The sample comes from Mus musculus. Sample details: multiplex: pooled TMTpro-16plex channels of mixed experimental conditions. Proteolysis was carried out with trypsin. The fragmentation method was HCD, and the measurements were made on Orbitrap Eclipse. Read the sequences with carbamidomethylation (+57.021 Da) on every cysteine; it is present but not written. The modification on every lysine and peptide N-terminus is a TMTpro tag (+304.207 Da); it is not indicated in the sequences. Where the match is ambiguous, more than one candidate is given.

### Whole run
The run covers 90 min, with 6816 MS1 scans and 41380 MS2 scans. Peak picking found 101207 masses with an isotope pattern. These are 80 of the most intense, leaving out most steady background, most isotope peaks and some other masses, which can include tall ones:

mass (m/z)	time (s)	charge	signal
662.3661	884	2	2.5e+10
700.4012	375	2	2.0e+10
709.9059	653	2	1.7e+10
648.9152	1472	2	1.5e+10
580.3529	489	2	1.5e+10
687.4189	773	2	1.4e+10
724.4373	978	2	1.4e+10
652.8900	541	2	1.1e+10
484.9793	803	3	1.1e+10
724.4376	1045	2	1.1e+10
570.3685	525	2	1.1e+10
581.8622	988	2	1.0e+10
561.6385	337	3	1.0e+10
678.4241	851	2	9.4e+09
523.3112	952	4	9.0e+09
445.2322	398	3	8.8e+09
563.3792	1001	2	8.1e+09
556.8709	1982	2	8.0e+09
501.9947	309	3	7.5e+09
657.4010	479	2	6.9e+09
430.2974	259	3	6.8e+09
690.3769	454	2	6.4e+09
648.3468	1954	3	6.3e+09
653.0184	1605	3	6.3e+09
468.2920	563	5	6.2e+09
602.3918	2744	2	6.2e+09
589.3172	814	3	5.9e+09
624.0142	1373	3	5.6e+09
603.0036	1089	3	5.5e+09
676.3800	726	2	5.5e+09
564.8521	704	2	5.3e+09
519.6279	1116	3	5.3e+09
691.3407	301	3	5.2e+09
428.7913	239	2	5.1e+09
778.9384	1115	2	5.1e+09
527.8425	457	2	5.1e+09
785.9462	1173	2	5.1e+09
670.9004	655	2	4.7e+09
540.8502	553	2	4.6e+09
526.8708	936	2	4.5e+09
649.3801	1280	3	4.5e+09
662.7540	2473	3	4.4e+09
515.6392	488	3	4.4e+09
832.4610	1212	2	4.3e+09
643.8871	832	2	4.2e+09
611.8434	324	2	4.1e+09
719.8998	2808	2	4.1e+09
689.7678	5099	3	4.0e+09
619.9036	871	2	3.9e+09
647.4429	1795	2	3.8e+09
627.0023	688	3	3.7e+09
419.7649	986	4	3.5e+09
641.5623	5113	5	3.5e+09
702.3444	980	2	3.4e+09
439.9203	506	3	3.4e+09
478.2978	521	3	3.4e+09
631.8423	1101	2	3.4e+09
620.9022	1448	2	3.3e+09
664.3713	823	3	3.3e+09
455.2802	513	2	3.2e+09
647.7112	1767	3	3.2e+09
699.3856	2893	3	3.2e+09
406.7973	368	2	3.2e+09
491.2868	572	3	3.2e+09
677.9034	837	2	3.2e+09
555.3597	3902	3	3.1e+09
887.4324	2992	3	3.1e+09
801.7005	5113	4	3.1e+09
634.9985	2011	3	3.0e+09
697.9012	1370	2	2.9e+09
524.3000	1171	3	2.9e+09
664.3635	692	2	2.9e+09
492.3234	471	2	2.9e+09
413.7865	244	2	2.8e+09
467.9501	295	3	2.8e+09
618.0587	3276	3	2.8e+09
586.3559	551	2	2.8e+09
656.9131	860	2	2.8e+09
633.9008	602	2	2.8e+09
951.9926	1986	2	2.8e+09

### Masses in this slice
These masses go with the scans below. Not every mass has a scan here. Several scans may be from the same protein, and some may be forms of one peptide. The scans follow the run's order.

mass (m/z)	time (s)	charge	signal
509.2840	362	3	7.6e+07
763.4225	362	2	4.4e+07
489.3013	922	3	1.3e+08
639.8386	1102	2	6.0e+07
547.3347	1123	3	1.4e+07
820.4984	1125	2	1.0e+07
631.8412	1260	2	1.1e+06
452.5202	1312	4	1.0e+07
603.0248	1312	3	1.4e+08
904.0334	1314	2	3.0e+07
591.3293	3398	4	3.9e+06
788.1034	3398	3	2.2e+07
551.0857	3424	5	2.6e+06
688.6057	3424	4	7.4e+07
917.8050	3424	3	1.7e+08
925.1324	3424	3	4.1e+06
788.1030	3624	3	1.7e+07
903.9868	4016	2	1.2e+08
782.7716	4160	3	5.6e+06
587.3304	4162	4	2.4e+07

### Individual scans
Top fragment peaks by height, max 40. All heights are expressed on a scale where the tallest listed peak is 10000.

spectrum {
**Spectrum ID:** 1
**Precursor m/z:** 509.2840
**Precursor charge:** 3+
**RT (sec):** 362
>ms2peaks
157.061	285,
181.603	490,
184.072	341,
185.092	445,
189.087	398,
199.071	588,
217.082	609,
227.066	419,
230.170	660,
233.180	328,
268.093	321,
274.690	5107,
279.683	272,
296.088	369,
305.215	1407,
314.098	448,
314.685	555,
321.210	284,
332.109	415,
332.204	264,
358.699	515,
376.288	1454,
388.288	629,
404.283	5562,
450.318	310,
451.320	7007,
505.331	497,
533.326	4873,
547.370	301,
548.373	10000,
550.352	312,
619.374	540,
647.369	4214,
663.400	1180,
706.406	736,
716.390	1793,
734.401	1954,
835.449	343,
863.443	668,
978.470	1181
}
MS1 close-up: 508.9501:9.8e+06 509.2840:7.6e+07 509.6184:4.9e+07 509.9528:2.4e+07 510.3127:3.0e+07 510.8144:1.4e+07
Likeliest peptide: VENSEDPK
Reliability: secure
Other contenders: none
Source protein: Vinculin (Vcl, Q64727)
Ions assigned: 548.373 y2, 451.320 y1, 404.283 b1, 274.690 y2++, 533.326 b2, 647.369 b3, 734.401 b4, 716.390 b4-H2O, 376.288 a1, 305.215 tag ion, 978.470 b6, 663.400 y3, 706.406 a4, 863.443 b5, 217.082 internal SE, 199.071 internal SE-H2O, 619.374 a3, 505.331 a2, 314.098 internal SED-H2O, 332.109 internal SED, 189.087 internal SE-CO, 835.449 a5, 332.204 y3++

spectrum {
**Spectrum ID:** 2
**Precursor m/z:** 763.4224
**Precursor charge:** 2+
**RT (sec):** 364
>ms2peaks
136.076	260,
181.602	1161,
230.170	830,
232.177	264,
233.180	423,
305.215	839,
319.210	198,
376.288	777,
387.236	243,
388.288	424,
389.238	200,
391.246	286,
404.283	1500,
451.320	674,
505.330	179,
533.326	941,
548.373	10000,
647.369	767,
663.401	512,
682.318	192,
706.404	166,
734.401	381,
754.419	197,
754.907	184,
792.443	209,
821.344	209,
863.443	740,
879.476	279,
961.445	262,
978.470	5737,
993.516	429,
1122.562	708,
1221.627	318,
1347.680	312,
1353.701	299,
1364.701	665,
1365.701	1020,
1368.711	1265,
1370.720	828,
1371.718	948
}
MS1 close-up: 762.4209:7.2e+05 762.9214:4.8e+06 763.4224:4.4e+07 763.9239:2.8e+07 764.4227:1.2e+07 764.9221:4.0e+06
Same neutral mass as scan 1, at another charge and at about the same time. The peaks in common include scan 1's b2, b3, b4, b5, b6, y1, y2 and y3.
Likeliest peptide: VENSEDPK
Reliability: secure
Other contenders: none
Source protein: Vinculin (Vcl, Q64727)
Ions assigned: 548.373 y2, 978.470 b6, 404.283 b1, 533.326 b2, 305.215 tag ion, 376.288 a1, 647.369 b3, 863.443 b5, 1122.562 y7, 451.320 y1, 663.401 y3, 993.516 y6, 734.401 b4, 879.476 y5, 961.445 b6-NH3, 792.443 y4, 754.419 precursor-H2O++, 754.907 precursor-NH3++, 505.330 a2, 706.404 a4

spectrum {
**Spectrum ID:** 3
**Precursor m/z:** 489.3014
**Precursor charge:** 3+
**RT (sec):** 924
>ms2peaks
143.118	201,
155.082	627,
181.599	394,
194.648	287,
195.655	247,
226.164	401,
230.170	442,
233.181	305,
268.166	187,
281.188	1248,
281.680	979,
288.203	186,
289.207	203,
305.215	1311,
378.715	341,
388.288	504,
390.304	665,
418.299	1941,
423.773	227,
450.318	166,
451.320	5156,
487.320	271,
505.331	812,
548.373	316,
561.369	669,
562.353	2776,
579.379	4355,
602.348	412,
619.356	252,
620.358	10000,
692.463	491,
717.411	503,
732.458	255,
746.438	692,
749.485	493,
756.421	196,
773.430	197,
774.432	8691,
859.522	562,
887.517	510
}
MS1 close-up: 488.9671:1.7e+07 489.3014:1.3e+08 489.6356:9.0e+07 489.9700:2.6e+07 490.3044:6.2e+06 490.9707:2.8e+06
Likeliest peptide: ISDPGLQK
Reliability: secure
Other contenders: none
Source protein: Vinculin (Vcl, Q64727)
Ions assigned: 620.358 b3, 774.432 b5, 451.320 y1, 579.379 y2, 562.353 y2-NH3, 418.299 b1, 305.215 tag ion, 281.680 y2-NH3++, 505.331 b2, 746.438 a5, 561.369 y2-H2O, 390.304 a1, 155.082 internal PG, 859.522 a6, 887.517 b6, 717.411 b4, 749.485 y4, 692.463 y3, 602.348 b3-H2O, 226.164 y1++, 487.320 b2-H2O, 732.458 y4-NH3, 423.773 y5++, 756.421 b5-H2O, 268.166 internal PGL

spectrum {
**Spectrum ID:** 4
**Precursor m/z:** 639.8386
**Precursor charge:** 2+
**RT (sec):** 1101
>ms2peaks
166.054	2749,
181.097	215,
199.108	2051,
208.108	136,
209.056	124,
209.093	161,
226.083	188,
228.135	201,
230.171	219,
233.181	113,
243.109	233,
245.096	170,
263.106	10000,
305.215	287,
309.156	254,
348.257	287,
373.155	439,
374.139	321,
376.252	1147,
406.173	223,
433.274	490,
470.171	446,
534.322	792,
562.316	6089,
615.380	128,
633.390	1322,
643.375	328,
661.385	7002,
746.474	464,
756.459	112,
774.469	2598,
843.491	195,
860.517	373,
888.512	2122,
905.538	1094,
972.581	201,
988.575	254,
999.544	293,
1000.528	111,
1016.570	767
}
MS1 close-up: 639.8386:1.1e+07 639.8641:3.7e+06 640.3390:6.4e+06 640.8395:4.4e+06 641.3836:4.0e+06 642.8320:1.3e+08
Likeliest peptide: AGEVINQPM[Oxidation]
Reliability: secure
Other contenders: none
Source protein: Vinculin (Vcl, Q64727)
Ions assigned: 263.106 y2, 661.385 b4, 562.316 b3, 166.054 y1, 774.469 b5, 888.512 b6, 199.108 y2-CH4SO, 633.390 a4, 376.252 b1, 534.322 a3, 1016.570 b7, 433.274 b2, 746.474 a5, 373.155 y3-H2O, 860.517 a6, 643.375 b4-H2O, 374.139 y3-NH3, 999.544 b7-NH3, 305.215 tag ion, 348.257 a1, 988.575 a7, 243.109 internal NQ, 228.135 internal IN, 245.096 y2-H2O, 756.459 b5-H2O

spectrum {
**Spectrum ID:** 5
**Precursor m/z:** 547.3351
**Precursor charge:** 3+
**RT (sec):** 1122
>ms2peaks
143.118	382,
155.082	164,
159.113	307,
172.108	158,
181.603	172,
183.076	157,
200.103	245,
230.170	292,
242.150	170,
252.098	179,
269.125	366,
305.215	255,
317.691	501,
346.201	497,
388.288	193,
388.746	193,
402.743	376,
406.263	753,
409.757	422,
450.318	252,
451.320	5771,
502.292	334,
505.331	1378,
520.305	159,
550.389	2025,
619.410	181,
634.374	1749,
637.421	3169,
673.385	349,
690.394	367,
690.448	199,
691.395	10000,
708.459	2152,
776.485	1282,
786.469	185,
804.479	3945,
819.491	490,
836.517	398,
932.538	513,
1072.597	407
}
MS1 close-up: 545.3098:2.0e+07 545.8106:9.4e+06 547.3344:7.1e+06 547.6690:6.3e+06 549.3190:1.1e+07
Likeliest peptide: TVEGIQASVK
Reliability: secure
Other contenders: none
Source protein: Vinculin (Vcl, Q64727)
Ions assigned: 691.395 b4, 451.320 y1, 804.479 b5, 637.421 y3, 708.459 y4, 550.389 y2, 634.374 b3, 505.331 b2, 776.485 a5, 406.263 b1, 932.538 b6, 819.491 y5-NH3, 409.757 y5-H2O++, 1072.597 b8-H2O, 836.517 y5, 673.385 b4-H2O, 305.215 tag ion, 200.103 internal QA, 690.448 y4-H2O, 786.469 b5-H2O, 619.410 y3-H2O, 242.150 internal IQ, 172.108 internal QA-CO

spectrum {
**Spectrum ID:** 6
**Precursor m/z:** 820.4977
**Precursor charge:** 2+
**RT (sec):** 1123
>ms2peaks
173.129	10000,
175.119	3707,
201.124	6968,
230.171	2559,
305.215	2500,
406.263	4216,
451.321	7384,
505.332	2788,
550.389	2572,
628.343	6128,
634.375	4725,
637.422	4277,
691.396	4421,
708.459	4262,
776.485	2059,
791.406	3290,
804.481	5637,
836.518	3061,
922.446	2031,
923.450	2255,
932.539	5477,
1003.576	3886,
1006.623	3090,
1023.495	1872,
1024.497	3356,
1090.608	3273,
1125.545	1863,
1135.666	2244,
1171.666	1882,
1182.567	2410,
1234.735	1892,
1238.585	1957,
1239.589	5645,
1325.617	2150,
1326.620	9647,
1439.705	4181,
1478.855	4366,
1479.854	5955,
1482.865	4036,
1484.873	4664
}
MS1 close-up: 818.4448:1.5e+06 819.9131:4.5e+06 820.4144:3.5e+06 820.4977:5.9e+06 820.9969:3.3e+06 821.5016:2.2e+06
The same neutral mass as scan 5, at another charge and at about the same time. Recurring here: scan 5's b4, b5, b6, y1, y2, y3, y4 and y5.
Likeliest peptide: TVEGIQASVK
Reliability: secure
Other contenders: none
Source protein: Vinculin (Vcl, Q64727)
Ions assigned: 451.321 y1, 804.481 b5, 932.539 b6, 634.375 b3, 691.396 b4, 637.422 y3, 708.459 y4, 406.263 b1, 1003.576 b7, 1090.608 b8, 1006.623 y7, 836.518 y5, 505.332 b2, 550.389 y2, 305.215 tag ion, 1135.666 y8, 776.485 a5, 1234.735 y9, 1171.666 b9-H2O

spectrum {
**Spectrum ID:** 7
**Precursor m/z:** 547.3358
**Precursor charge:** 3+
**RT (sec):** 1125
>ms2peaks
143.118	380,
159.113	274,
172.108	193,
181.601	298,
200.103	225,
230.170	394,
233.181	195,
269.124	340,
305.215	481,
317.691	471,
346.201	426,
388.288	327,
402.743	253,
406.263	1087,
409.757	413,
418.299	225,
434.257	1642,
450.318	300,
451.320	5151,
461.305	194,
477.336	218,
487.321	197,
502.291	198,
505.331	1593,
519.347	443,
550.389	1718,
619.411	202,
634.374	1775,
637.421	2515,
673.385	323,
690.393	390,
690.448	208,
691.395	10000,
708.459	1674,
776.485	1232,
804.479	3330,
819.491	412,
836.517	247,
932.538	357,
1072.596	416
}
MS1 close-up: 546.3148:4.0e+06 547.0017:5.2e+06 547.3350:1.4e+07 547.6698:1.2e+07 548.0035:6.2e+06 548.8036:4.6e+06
Same precursor as scan 5 and at about the same time. The peaks in common include scan 5's b4, b5, b6, y1, y2, y3, y4 and y5.
Likeliest peptide: TVEGIQASVK
Reliability: secure
Other contenders: none
Source protein: Vinculin (Vcl, Q64727)
Ions assigned: 691.395 b4, 451.320 y1, 804.479 b5, 637.421 y3, 634.374 b3, 550.389 y2, 708.459 y4, 505.331 b2, 776.485 a5, 406.263 b1, 305.215 tag ion, 1072.596 b8-H2O, 409.757 y5-H2O++, 819.491 y5-NH3, 932.538 b6, 673.385 b4-H2O, 836.517 y5, 200.103 internal QA, 477.336 a2, 690.448 y4-H2O, 619.411 y3-H2O, 487.321 b2-H2O, 172.108 internal QA-CO

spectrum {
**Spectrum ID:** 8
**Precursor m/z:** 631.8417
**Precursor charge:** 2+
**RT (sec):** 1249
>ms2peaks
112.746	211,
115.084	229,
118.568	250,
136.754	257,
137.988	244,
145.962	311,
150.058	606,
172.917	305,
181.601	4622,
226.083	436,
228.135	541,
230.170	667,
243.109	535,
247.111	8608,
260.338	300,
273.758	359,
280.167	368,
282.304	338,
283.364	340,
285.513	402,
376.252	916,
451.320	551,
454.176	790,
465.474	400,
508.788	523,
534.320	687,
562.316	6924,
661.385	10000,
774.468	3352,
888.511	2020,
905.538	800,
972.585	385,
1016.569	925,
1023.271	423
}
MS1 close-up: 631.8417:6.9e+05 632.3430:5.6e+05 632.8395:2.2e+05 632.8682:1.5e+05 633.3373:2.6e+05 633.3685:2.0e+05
Compared with scan 4, this peptide measures about 15.99 Da lighter. Shared peaks include that scan's b1, b3, b4, b5, b6 and b7. Moved by the same mass: scan 4's y1 to 150.058, y2 to 247.111.
Likeliest peptide: AGEVINQPM
Reliability: secure
Other contenders: none
Source protein: Vinculin (Vcl, Q64727)
Ions assigned: 661.385 b4, 247.111 y2, 562.316 b3, 774.468 b5, 888.511 b6, 1016.569 b7, 376.252 b1, 534.320 a3, 150.058 y1, 228.135 internal IN, 243.109 internal NQ

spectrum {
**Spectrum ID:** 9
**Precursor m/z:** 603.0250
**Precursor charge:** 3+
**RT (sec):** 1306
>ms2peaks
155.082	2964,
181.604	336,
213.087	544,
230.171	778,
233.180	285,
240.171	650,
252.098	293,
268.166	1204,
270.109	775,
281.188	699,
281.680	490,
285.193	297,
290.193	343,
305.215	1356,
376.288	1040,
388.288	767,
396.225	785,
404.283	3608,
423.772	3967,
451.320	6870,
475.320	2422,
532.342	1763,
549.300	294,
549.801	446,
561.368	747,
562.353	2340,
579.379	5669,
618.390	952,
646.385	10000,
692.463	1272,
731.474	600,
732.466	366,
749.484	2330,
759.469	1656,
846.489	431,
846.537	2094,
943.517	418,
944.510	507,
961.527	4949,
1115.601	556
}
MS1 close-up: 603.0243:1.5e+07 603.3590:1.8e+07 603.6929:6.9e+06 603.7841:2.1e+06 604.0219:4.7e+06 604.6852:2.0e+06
Relative to scan 3, this peptide measures about 341.17 Da heavier. Recurring here: scan 3's y1, y2, y3, y4 and y5++. Moved by the same mass: that scan's b1 to 759.469 (b5 here), b3 to 961.527 (b7 here), b5 to 1115.601 (b9 here).
Likeliest peptide: VAGNISDPGLQK
Reliability: secure
Other contenders: none
Source protein: Vinculin (Vcl, Q64727)
Ions assigned: 646.385 b4, 451.320 y1, 579.379 y2, 961.527 b7, 423.772 y5++, 404.283 b1, 155.082 internal PG, 475.320 b2, 562.353 y2-NH3, 749.484 y4, 846.537 y5, 532.342 b3, 759.469 b5, 305.215 tag ion, 692.463 y3, 268.166 internal PGL, 376.288 a1, 618.390 a4, 396.225 internal PGLQ, 270.109 internal DPG, 561.368 y2-H2O, 731.474 y4-H2O, 1115.601 b9, 213.087 internal DP, 944.510 b7-NH3, 281.680 y2-NH3++, 943.517 b7-H2O, 290.193 y2++

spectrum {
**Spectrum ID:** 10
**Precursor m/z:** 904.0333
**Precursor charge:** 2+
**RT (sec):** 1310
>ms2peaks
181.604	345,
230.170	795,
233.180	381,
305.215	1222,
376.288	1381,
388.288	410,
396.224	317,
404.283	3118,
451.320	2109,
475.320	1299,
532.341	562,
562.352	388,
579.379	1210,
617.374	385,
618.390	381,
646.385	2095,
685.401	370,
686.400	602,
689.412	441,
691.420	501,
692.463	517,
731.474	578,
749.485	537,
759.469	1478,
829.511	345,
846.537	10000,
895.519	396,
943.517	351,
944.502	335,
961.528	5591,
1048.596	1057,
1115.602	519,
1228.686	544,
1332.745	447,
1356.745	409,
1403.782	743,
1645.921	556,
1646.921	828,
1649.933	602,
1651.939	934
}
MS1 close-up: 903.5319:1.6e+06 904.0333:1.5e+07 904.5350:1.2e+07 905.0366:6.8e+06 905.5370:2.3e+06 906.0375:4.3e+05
Same neutral mass as scan 9, in a different charge state and at about the same time. Shared peaks include scan 9's b5, b7, b9, y1, y2, y3, y4 and y5.
Likeliest peptide: VAGNISDPGLQK
Reliability: secure
Other contenders: none
Source protein: Vinculin (Vcl, Q64727)
Ions assigned: 846.537 y5, 961.528 b7, 404.283 b1, 451.320 y1, 646.385 b4, 759.469 b5, 376.288 a1, 475.320 b2, 305.215 tag ion, 579.379 y2, 1048.596 y7, 1403.782 y11, 731.474 y4-H2O, 532.341 b3, 1228.686 b10, 749.485 y4, 1115.602 b9, 692.463 y3, 1332.745 y10, 1356.745 b11, 895.519 precursor-NH3++, 562.352 y2-NH3, 618.390 a4, 943.517 b7-H2O, 829.511 y5-NH3, 944.502 b7-NH3, 396.224 internal PGLQ

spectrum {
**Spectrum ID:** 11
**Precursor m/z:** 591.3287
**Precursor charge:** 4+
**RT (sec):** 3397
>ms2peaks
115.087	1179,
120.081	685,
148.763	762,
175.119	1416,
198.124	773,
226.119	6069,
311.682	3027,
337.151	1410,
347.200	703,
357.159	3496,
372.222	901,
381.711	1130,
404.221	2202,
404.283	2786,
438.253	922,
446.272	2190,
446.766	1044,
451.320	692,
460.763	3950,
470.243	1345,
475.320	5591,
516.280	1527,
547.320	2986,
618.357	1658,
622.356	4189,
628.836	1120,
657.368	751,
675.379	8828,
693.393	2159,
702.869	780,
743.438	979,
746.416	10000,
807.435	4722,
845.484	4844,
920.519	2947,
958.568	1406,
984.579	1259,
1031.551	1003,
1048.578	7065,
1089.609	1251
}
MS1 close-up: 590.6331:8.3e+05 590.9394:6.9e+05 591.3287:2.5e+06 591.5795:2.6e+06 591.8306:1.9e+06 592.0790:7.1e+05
Likeliest peptide: VAM[Oxidation]ANIQPQMLVAGATSIAR
Reliability: secure
Other contenders: none
Source protein: Vinculin (Vcl, Q64727)
Ions assigned: 746.416 y8, 675.379 y7, 1048.578 b7, 226.119 internal QP, 475.320 b2, 845.484 y9, 807.435 b5, 622.356 b3, 357.159 internal PQM, 547.320 y5, 920.519 b6, 404.283 b1, 446.272 y4, 693.393 b4, 618.357 y6, 175.119 y1, 958.568 y10, 470.243 internal PQML, 984.579 b7-CH4SO, 1089.609 y11, 1031.551 b7-NH3, 743.438 b5-CH4SO, 198.124 internal QP-CO, 657.368 y7-H2O

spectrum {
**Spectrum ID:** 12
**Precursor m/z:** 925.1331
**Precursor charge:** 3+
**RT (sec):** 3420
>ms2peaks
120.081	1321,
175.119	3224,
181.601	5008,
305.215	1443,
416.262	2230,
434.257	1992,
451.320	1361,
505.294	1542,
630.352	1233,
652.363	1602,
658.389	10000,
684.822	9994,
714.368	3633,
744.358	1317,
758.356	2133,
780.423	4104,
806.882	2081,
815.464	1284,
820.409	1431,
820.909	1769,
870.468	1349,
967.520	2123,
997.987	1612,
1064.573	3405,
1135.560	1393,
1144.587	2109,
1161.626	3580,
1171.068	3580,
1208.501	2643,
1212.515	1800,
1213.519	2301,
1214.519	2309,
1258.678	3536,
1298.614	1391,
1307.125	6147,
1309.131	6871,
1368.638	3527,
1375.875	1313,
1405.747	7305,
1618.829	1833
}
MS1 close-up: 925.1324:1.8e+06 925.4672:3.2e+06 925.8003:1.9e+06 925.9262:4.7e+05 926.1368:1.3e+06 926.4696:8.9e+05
Likeliest peptide: EAFQPQEPDFPPPPPDLEQLR with a sodium ion in place of a proton (+21.982 Da); the site is not settled
Reliability: probable
Other contenders: none
Source protein: Vinculin (Vcl, Q64727)
Ions assigned: 658.389 y5, 1405.747 y12, 780.423 b4, 1161.626 y10, 1258.678 y11, 1368.638 b9, 1064.573 y9, 175.119 y1, 416.262 y3, 967.520 y8, 434.257 b1, 652.363 b3, 505.294 b2, 305.215 tag ion, 870.468 y7, 120.081 immonium F

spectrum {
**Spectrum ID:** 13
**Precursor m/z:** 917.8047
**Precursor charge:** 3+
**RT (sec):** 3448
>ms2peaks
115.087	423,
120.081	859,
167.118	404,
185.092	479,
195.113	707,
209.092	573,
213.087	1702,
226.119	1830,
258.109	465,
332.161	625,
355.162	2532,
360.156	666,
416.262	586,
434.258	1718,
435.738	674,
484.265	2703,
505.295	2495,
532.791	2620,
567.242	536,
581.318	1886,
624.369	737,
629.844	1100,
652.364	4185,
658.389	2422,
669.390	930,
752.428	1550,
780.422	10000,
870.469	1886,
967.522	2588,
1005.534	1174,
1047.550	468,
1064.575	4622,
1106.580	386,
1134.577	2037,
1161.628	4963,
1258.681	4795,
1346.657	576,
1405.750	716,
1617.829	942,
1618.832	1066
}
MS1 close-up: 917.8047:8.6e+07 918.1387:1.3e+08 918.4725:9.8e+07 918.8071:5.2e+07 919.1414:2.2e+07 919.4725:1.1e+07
Compared with scan 12, this peptide measures about 21.99 Da lighter. The peaks in common include that scan's y3, y5, y7, y8, y9, y10, y11 and y12. Shifted by that mass: that scan's b9 to 1346.657.
Likeliest peptide: EAFQPQEPDFPPPPPDLEQLR
Reliability: secure
Other contenders: none
Source protein: Vinculin (Vcl, Q64727)
Ions assigned: 780.422 b4, 1161.628 y10, 1258.681 y11, 1064.575 y9, 652.364 b3, 484.265 y8++, 532.791 y9++, 967.522 y8, 355.162 internal PQE, 505.295 b2, 658.389 y5, 1134.577 b7, 581.318 y10++, 870.469 y7, 226.119 internal QP, 434.258 b1, 213.087 internal PD, 752.428 a4, 1005.534 b6, 629.844 y11++, 1618.832 y14 isotope, 1617.829 y14, 120.081 immonium F, 624.369 a3, 1405.750 y12, 195.113 internal PP, 435.738 y7++, 360.156 internal PDF, 416.262 y3, 1346.657 b9, 567.242 internal PQEPD, 185.092 internal PD-CO, 1047.550 y9-NH3, 258.109 internal QE, 167.118 internal PP-CO, 1106.580 a7

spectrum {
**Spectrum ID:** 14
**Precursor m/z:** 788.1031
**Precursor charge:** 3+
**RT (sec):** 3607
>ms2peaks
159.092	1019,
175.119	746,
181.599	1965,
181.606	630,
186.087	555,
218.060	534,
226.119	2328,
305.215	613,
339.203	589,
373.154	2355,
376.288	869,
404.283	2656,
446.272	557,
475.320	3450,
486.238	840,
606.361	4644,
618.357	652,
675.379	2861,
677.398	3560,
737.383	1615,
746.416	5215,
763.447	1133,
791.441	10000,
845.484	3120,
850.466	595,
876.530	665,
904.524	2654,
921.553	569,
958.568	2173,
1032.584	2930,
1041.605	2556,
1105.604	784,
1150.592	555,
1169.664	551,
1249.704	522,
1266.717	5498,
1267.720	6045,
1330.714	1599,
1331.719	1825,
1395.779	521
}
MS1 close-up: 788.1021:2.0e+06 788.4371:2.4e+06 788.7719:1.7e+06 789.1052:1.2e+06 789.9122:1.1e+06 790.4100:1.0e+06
Same neutral mass as scan 11, in a different charge state, but 4 min later. A modification may sit on another residue here, which would move the fragments between the two sites. Recurring here: that scan's b2, y1, y4, y6, y7, y8, y9 and y10.
Likeliest peptide: VAMANIQPQM[Oxidation]LVAGATSIAR
Reliability: secure
Other contenders: none
Source protein: Vinculin (Vcl, Q64727)
Ions assigned: 791.441 b5, 1267.720 y13-CH4SO isotope, 1266.717 y13-CH4SO, 746.416 y8, 606.361 b3, 677.398 b4, 475.320 b2, 845.484 y9, 1032.584 b7, 675.379 y7, 404.283 b1, 904.524 b6, 1041.605 y11-CH4SO, 373.154 internal PQM[Oxidation], 226.119 internal QP, 958.568 y10, 1331.719 y13 isotope, 1330.714 y13, 763.447 a5, 376.288 a1, 486.238 internal PQM[Oxidation]L, 1105.604 y11, 175.119 y1, 876.530 a6, 618.357 y6, 305.215 tag ion, 339.203 internal IQP, 446.272 y4, 186.087 internal AN, 1169.664 y12-CH4SO

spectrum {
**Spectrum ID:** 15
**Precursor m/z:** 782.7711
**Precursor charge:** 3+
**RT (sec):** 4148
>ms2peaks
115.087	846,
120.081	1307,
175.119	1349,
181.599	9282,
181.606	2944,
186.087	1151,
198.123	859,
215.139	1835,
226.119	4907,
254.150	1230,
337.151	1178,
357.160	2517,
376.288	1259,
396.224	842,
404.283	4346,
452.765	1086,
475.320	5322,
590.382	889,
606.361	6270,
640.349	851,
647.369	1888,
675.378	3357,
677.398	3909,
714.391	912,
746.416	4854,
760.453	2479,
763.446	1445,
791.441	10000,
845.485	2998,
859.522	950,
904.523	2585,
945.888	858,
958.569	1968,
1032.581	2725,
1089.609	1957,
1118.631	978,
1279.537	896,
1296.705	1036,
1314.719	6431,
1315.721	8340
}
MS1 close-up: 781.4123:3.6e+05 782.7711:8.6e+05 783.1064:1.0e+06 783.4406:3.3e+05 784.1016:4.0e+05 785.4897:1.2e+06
Against scan 11, the neutral mass is about 15.99 Da lighter. Recurring here: that scan's b1, b2, y1, y7, y8, y9, y10 and y11. Moved by the same mass: that scan's b3 to 606.361, b4 to 677.398, b5 to 791.441, b6 to 904.523, b7 to 1032.581.
Likeliest peptide: VAMANIQPQMLVAGATSIAR
Reliability: secure
Other contenders: none
Source protein: Vinculin (Vcl, Q64727)
Ions assigned: 791.441 b5, 1315.721 y13 isotope, 1314.719 y13, 606.361 b3, 475.320 b2, 226.119 internal QP, 746.416 y8, 404.283 b1, 677.398 b4, 675.378 y7, 845.485 y9, 1032.581 b7, 904.523 b6, 357.160 internal PQM, 958.569 y10, 1089.609 y11, 763.446 a5, 175.119 y1, 376.288 a1, 186.087 internal AN, 1296.705 y13-H2O, 198.123 internal QP-CO, 640.349 internal PQMLVA

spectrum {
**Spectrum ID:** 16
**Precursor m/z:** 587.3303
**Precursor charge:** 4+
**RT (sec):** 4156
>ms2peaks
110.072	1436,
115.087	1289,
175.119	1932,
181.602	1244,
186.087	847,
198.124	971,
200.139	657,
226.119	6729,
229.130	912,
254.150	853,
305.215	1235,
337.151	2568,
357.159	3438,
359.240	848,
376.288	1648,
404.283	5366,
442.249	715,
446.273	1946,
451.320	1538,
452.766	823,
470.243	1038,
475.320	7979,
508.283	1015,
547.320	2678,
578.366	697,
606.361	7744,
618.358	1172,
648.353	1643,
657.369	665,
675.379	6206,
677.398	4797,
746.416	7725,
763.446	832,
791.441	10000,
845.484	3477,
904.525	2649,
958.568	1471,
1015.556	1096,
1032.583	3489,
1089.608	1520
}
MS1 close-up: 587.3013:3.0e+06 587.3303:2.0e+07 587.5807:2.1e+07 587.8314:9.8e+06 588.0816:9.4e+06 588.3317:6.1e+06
Same neutral mass as scan 15, in a different charge state and at about the same time. The peaks in common include scan 15's b6, b7, y1, y7, y8, y9, y10 and y11.
Likeliest peptide: VAMANIQPQMLVAGATSIAR
Reliability: secure
Other contenders: none
Source protein: Vinculin (Vcl, Q64727)
Ions assigned: 791.441 b5, 475.320 b2, 606.361 b3, 746.416 y8, 226.119 internal QP, 675.379 y7, 404.283 b1, 677.398 b4, 1032.583 b7, 845.484 y9, 357.159 internal PQM, 547.320 y5, 904.525 b6, 446.273 y4, 175.119 y1, 376.288 a1, 1089.608 y11, 958.568 y10, 305.215 tag ion, 618.358 y6, 1015.556 b7-NH3, 470.243 internal PQML, 198.124 internal QP-CO, 229.130 y2-NH3, 359.240 y3, 186.087 internal AN, 763.446 a5, 578.366 a3, 657.369 y7-H2O

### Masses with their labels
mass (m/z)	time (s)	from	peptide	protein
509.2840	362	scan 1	VENSEDPK	Vcl
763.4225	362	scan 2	VENSEDPK	Vcl
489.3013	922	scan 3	ISDPGLQK	Vcl
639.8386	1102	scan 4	AGEVINQPM[Oxidation]	Vcl
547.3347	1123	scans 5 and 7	TVEGIQASVK	Vcl
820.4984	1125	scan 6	TVEGIQASVK	Vcl
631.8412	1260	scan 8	AGEVINQPM	Vcl
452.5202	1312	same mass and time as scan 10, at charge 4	VAGNISDPGLQK	Vcl
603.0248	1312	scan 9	VAGNISDPGLQK	Vcl
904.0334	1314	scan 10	VAGNISDPGLQK	Vcl
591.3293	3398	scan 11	VAM[Oxidation]ANIQPQMLVAGATSIAR	Vcl
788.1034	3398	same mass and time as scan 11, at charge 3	VAM[Oxidation]ANIQPQMLVAGATSIAR	Vcl
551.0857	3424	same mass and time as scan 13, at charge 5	EAFQPQEPDFPPPPPDLEQLR	Vcl
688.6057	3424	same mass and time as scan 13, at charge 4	EAFQPQEPDFPPPPPDLEQLR	Vcl
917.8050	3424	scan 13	EAFQPQEPDFPPPPPDLEQLR	Vcl
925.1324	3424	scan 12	EAFQPQEPDFPPPPPDLEQLR, carrying a sodium ion in place of a proton (+21.982 Da) at an undetermined site	Vcl
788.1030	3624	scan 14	VAMANIQPQM[Oxidation]LVAGATSIAR	Vcl
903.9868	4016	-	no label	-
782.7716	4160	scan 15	VAMANIQPQMLVAGATSIAR	Vcl
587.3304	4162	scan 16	VAMANIQPQMLVAGATSIAR	Vcl

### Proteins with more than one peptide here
- Scans 1, 2, 3, 4, 5, 6, 7, 8, 9, 10, 11, 12, 13, 14, 15 and 16: 7 peptides of Vinculin (Vcl, Q64727). These scans cover residues 657-666, 739-758, 771-778, 804-815, 833-853 and 890-898 of its 1066 residues.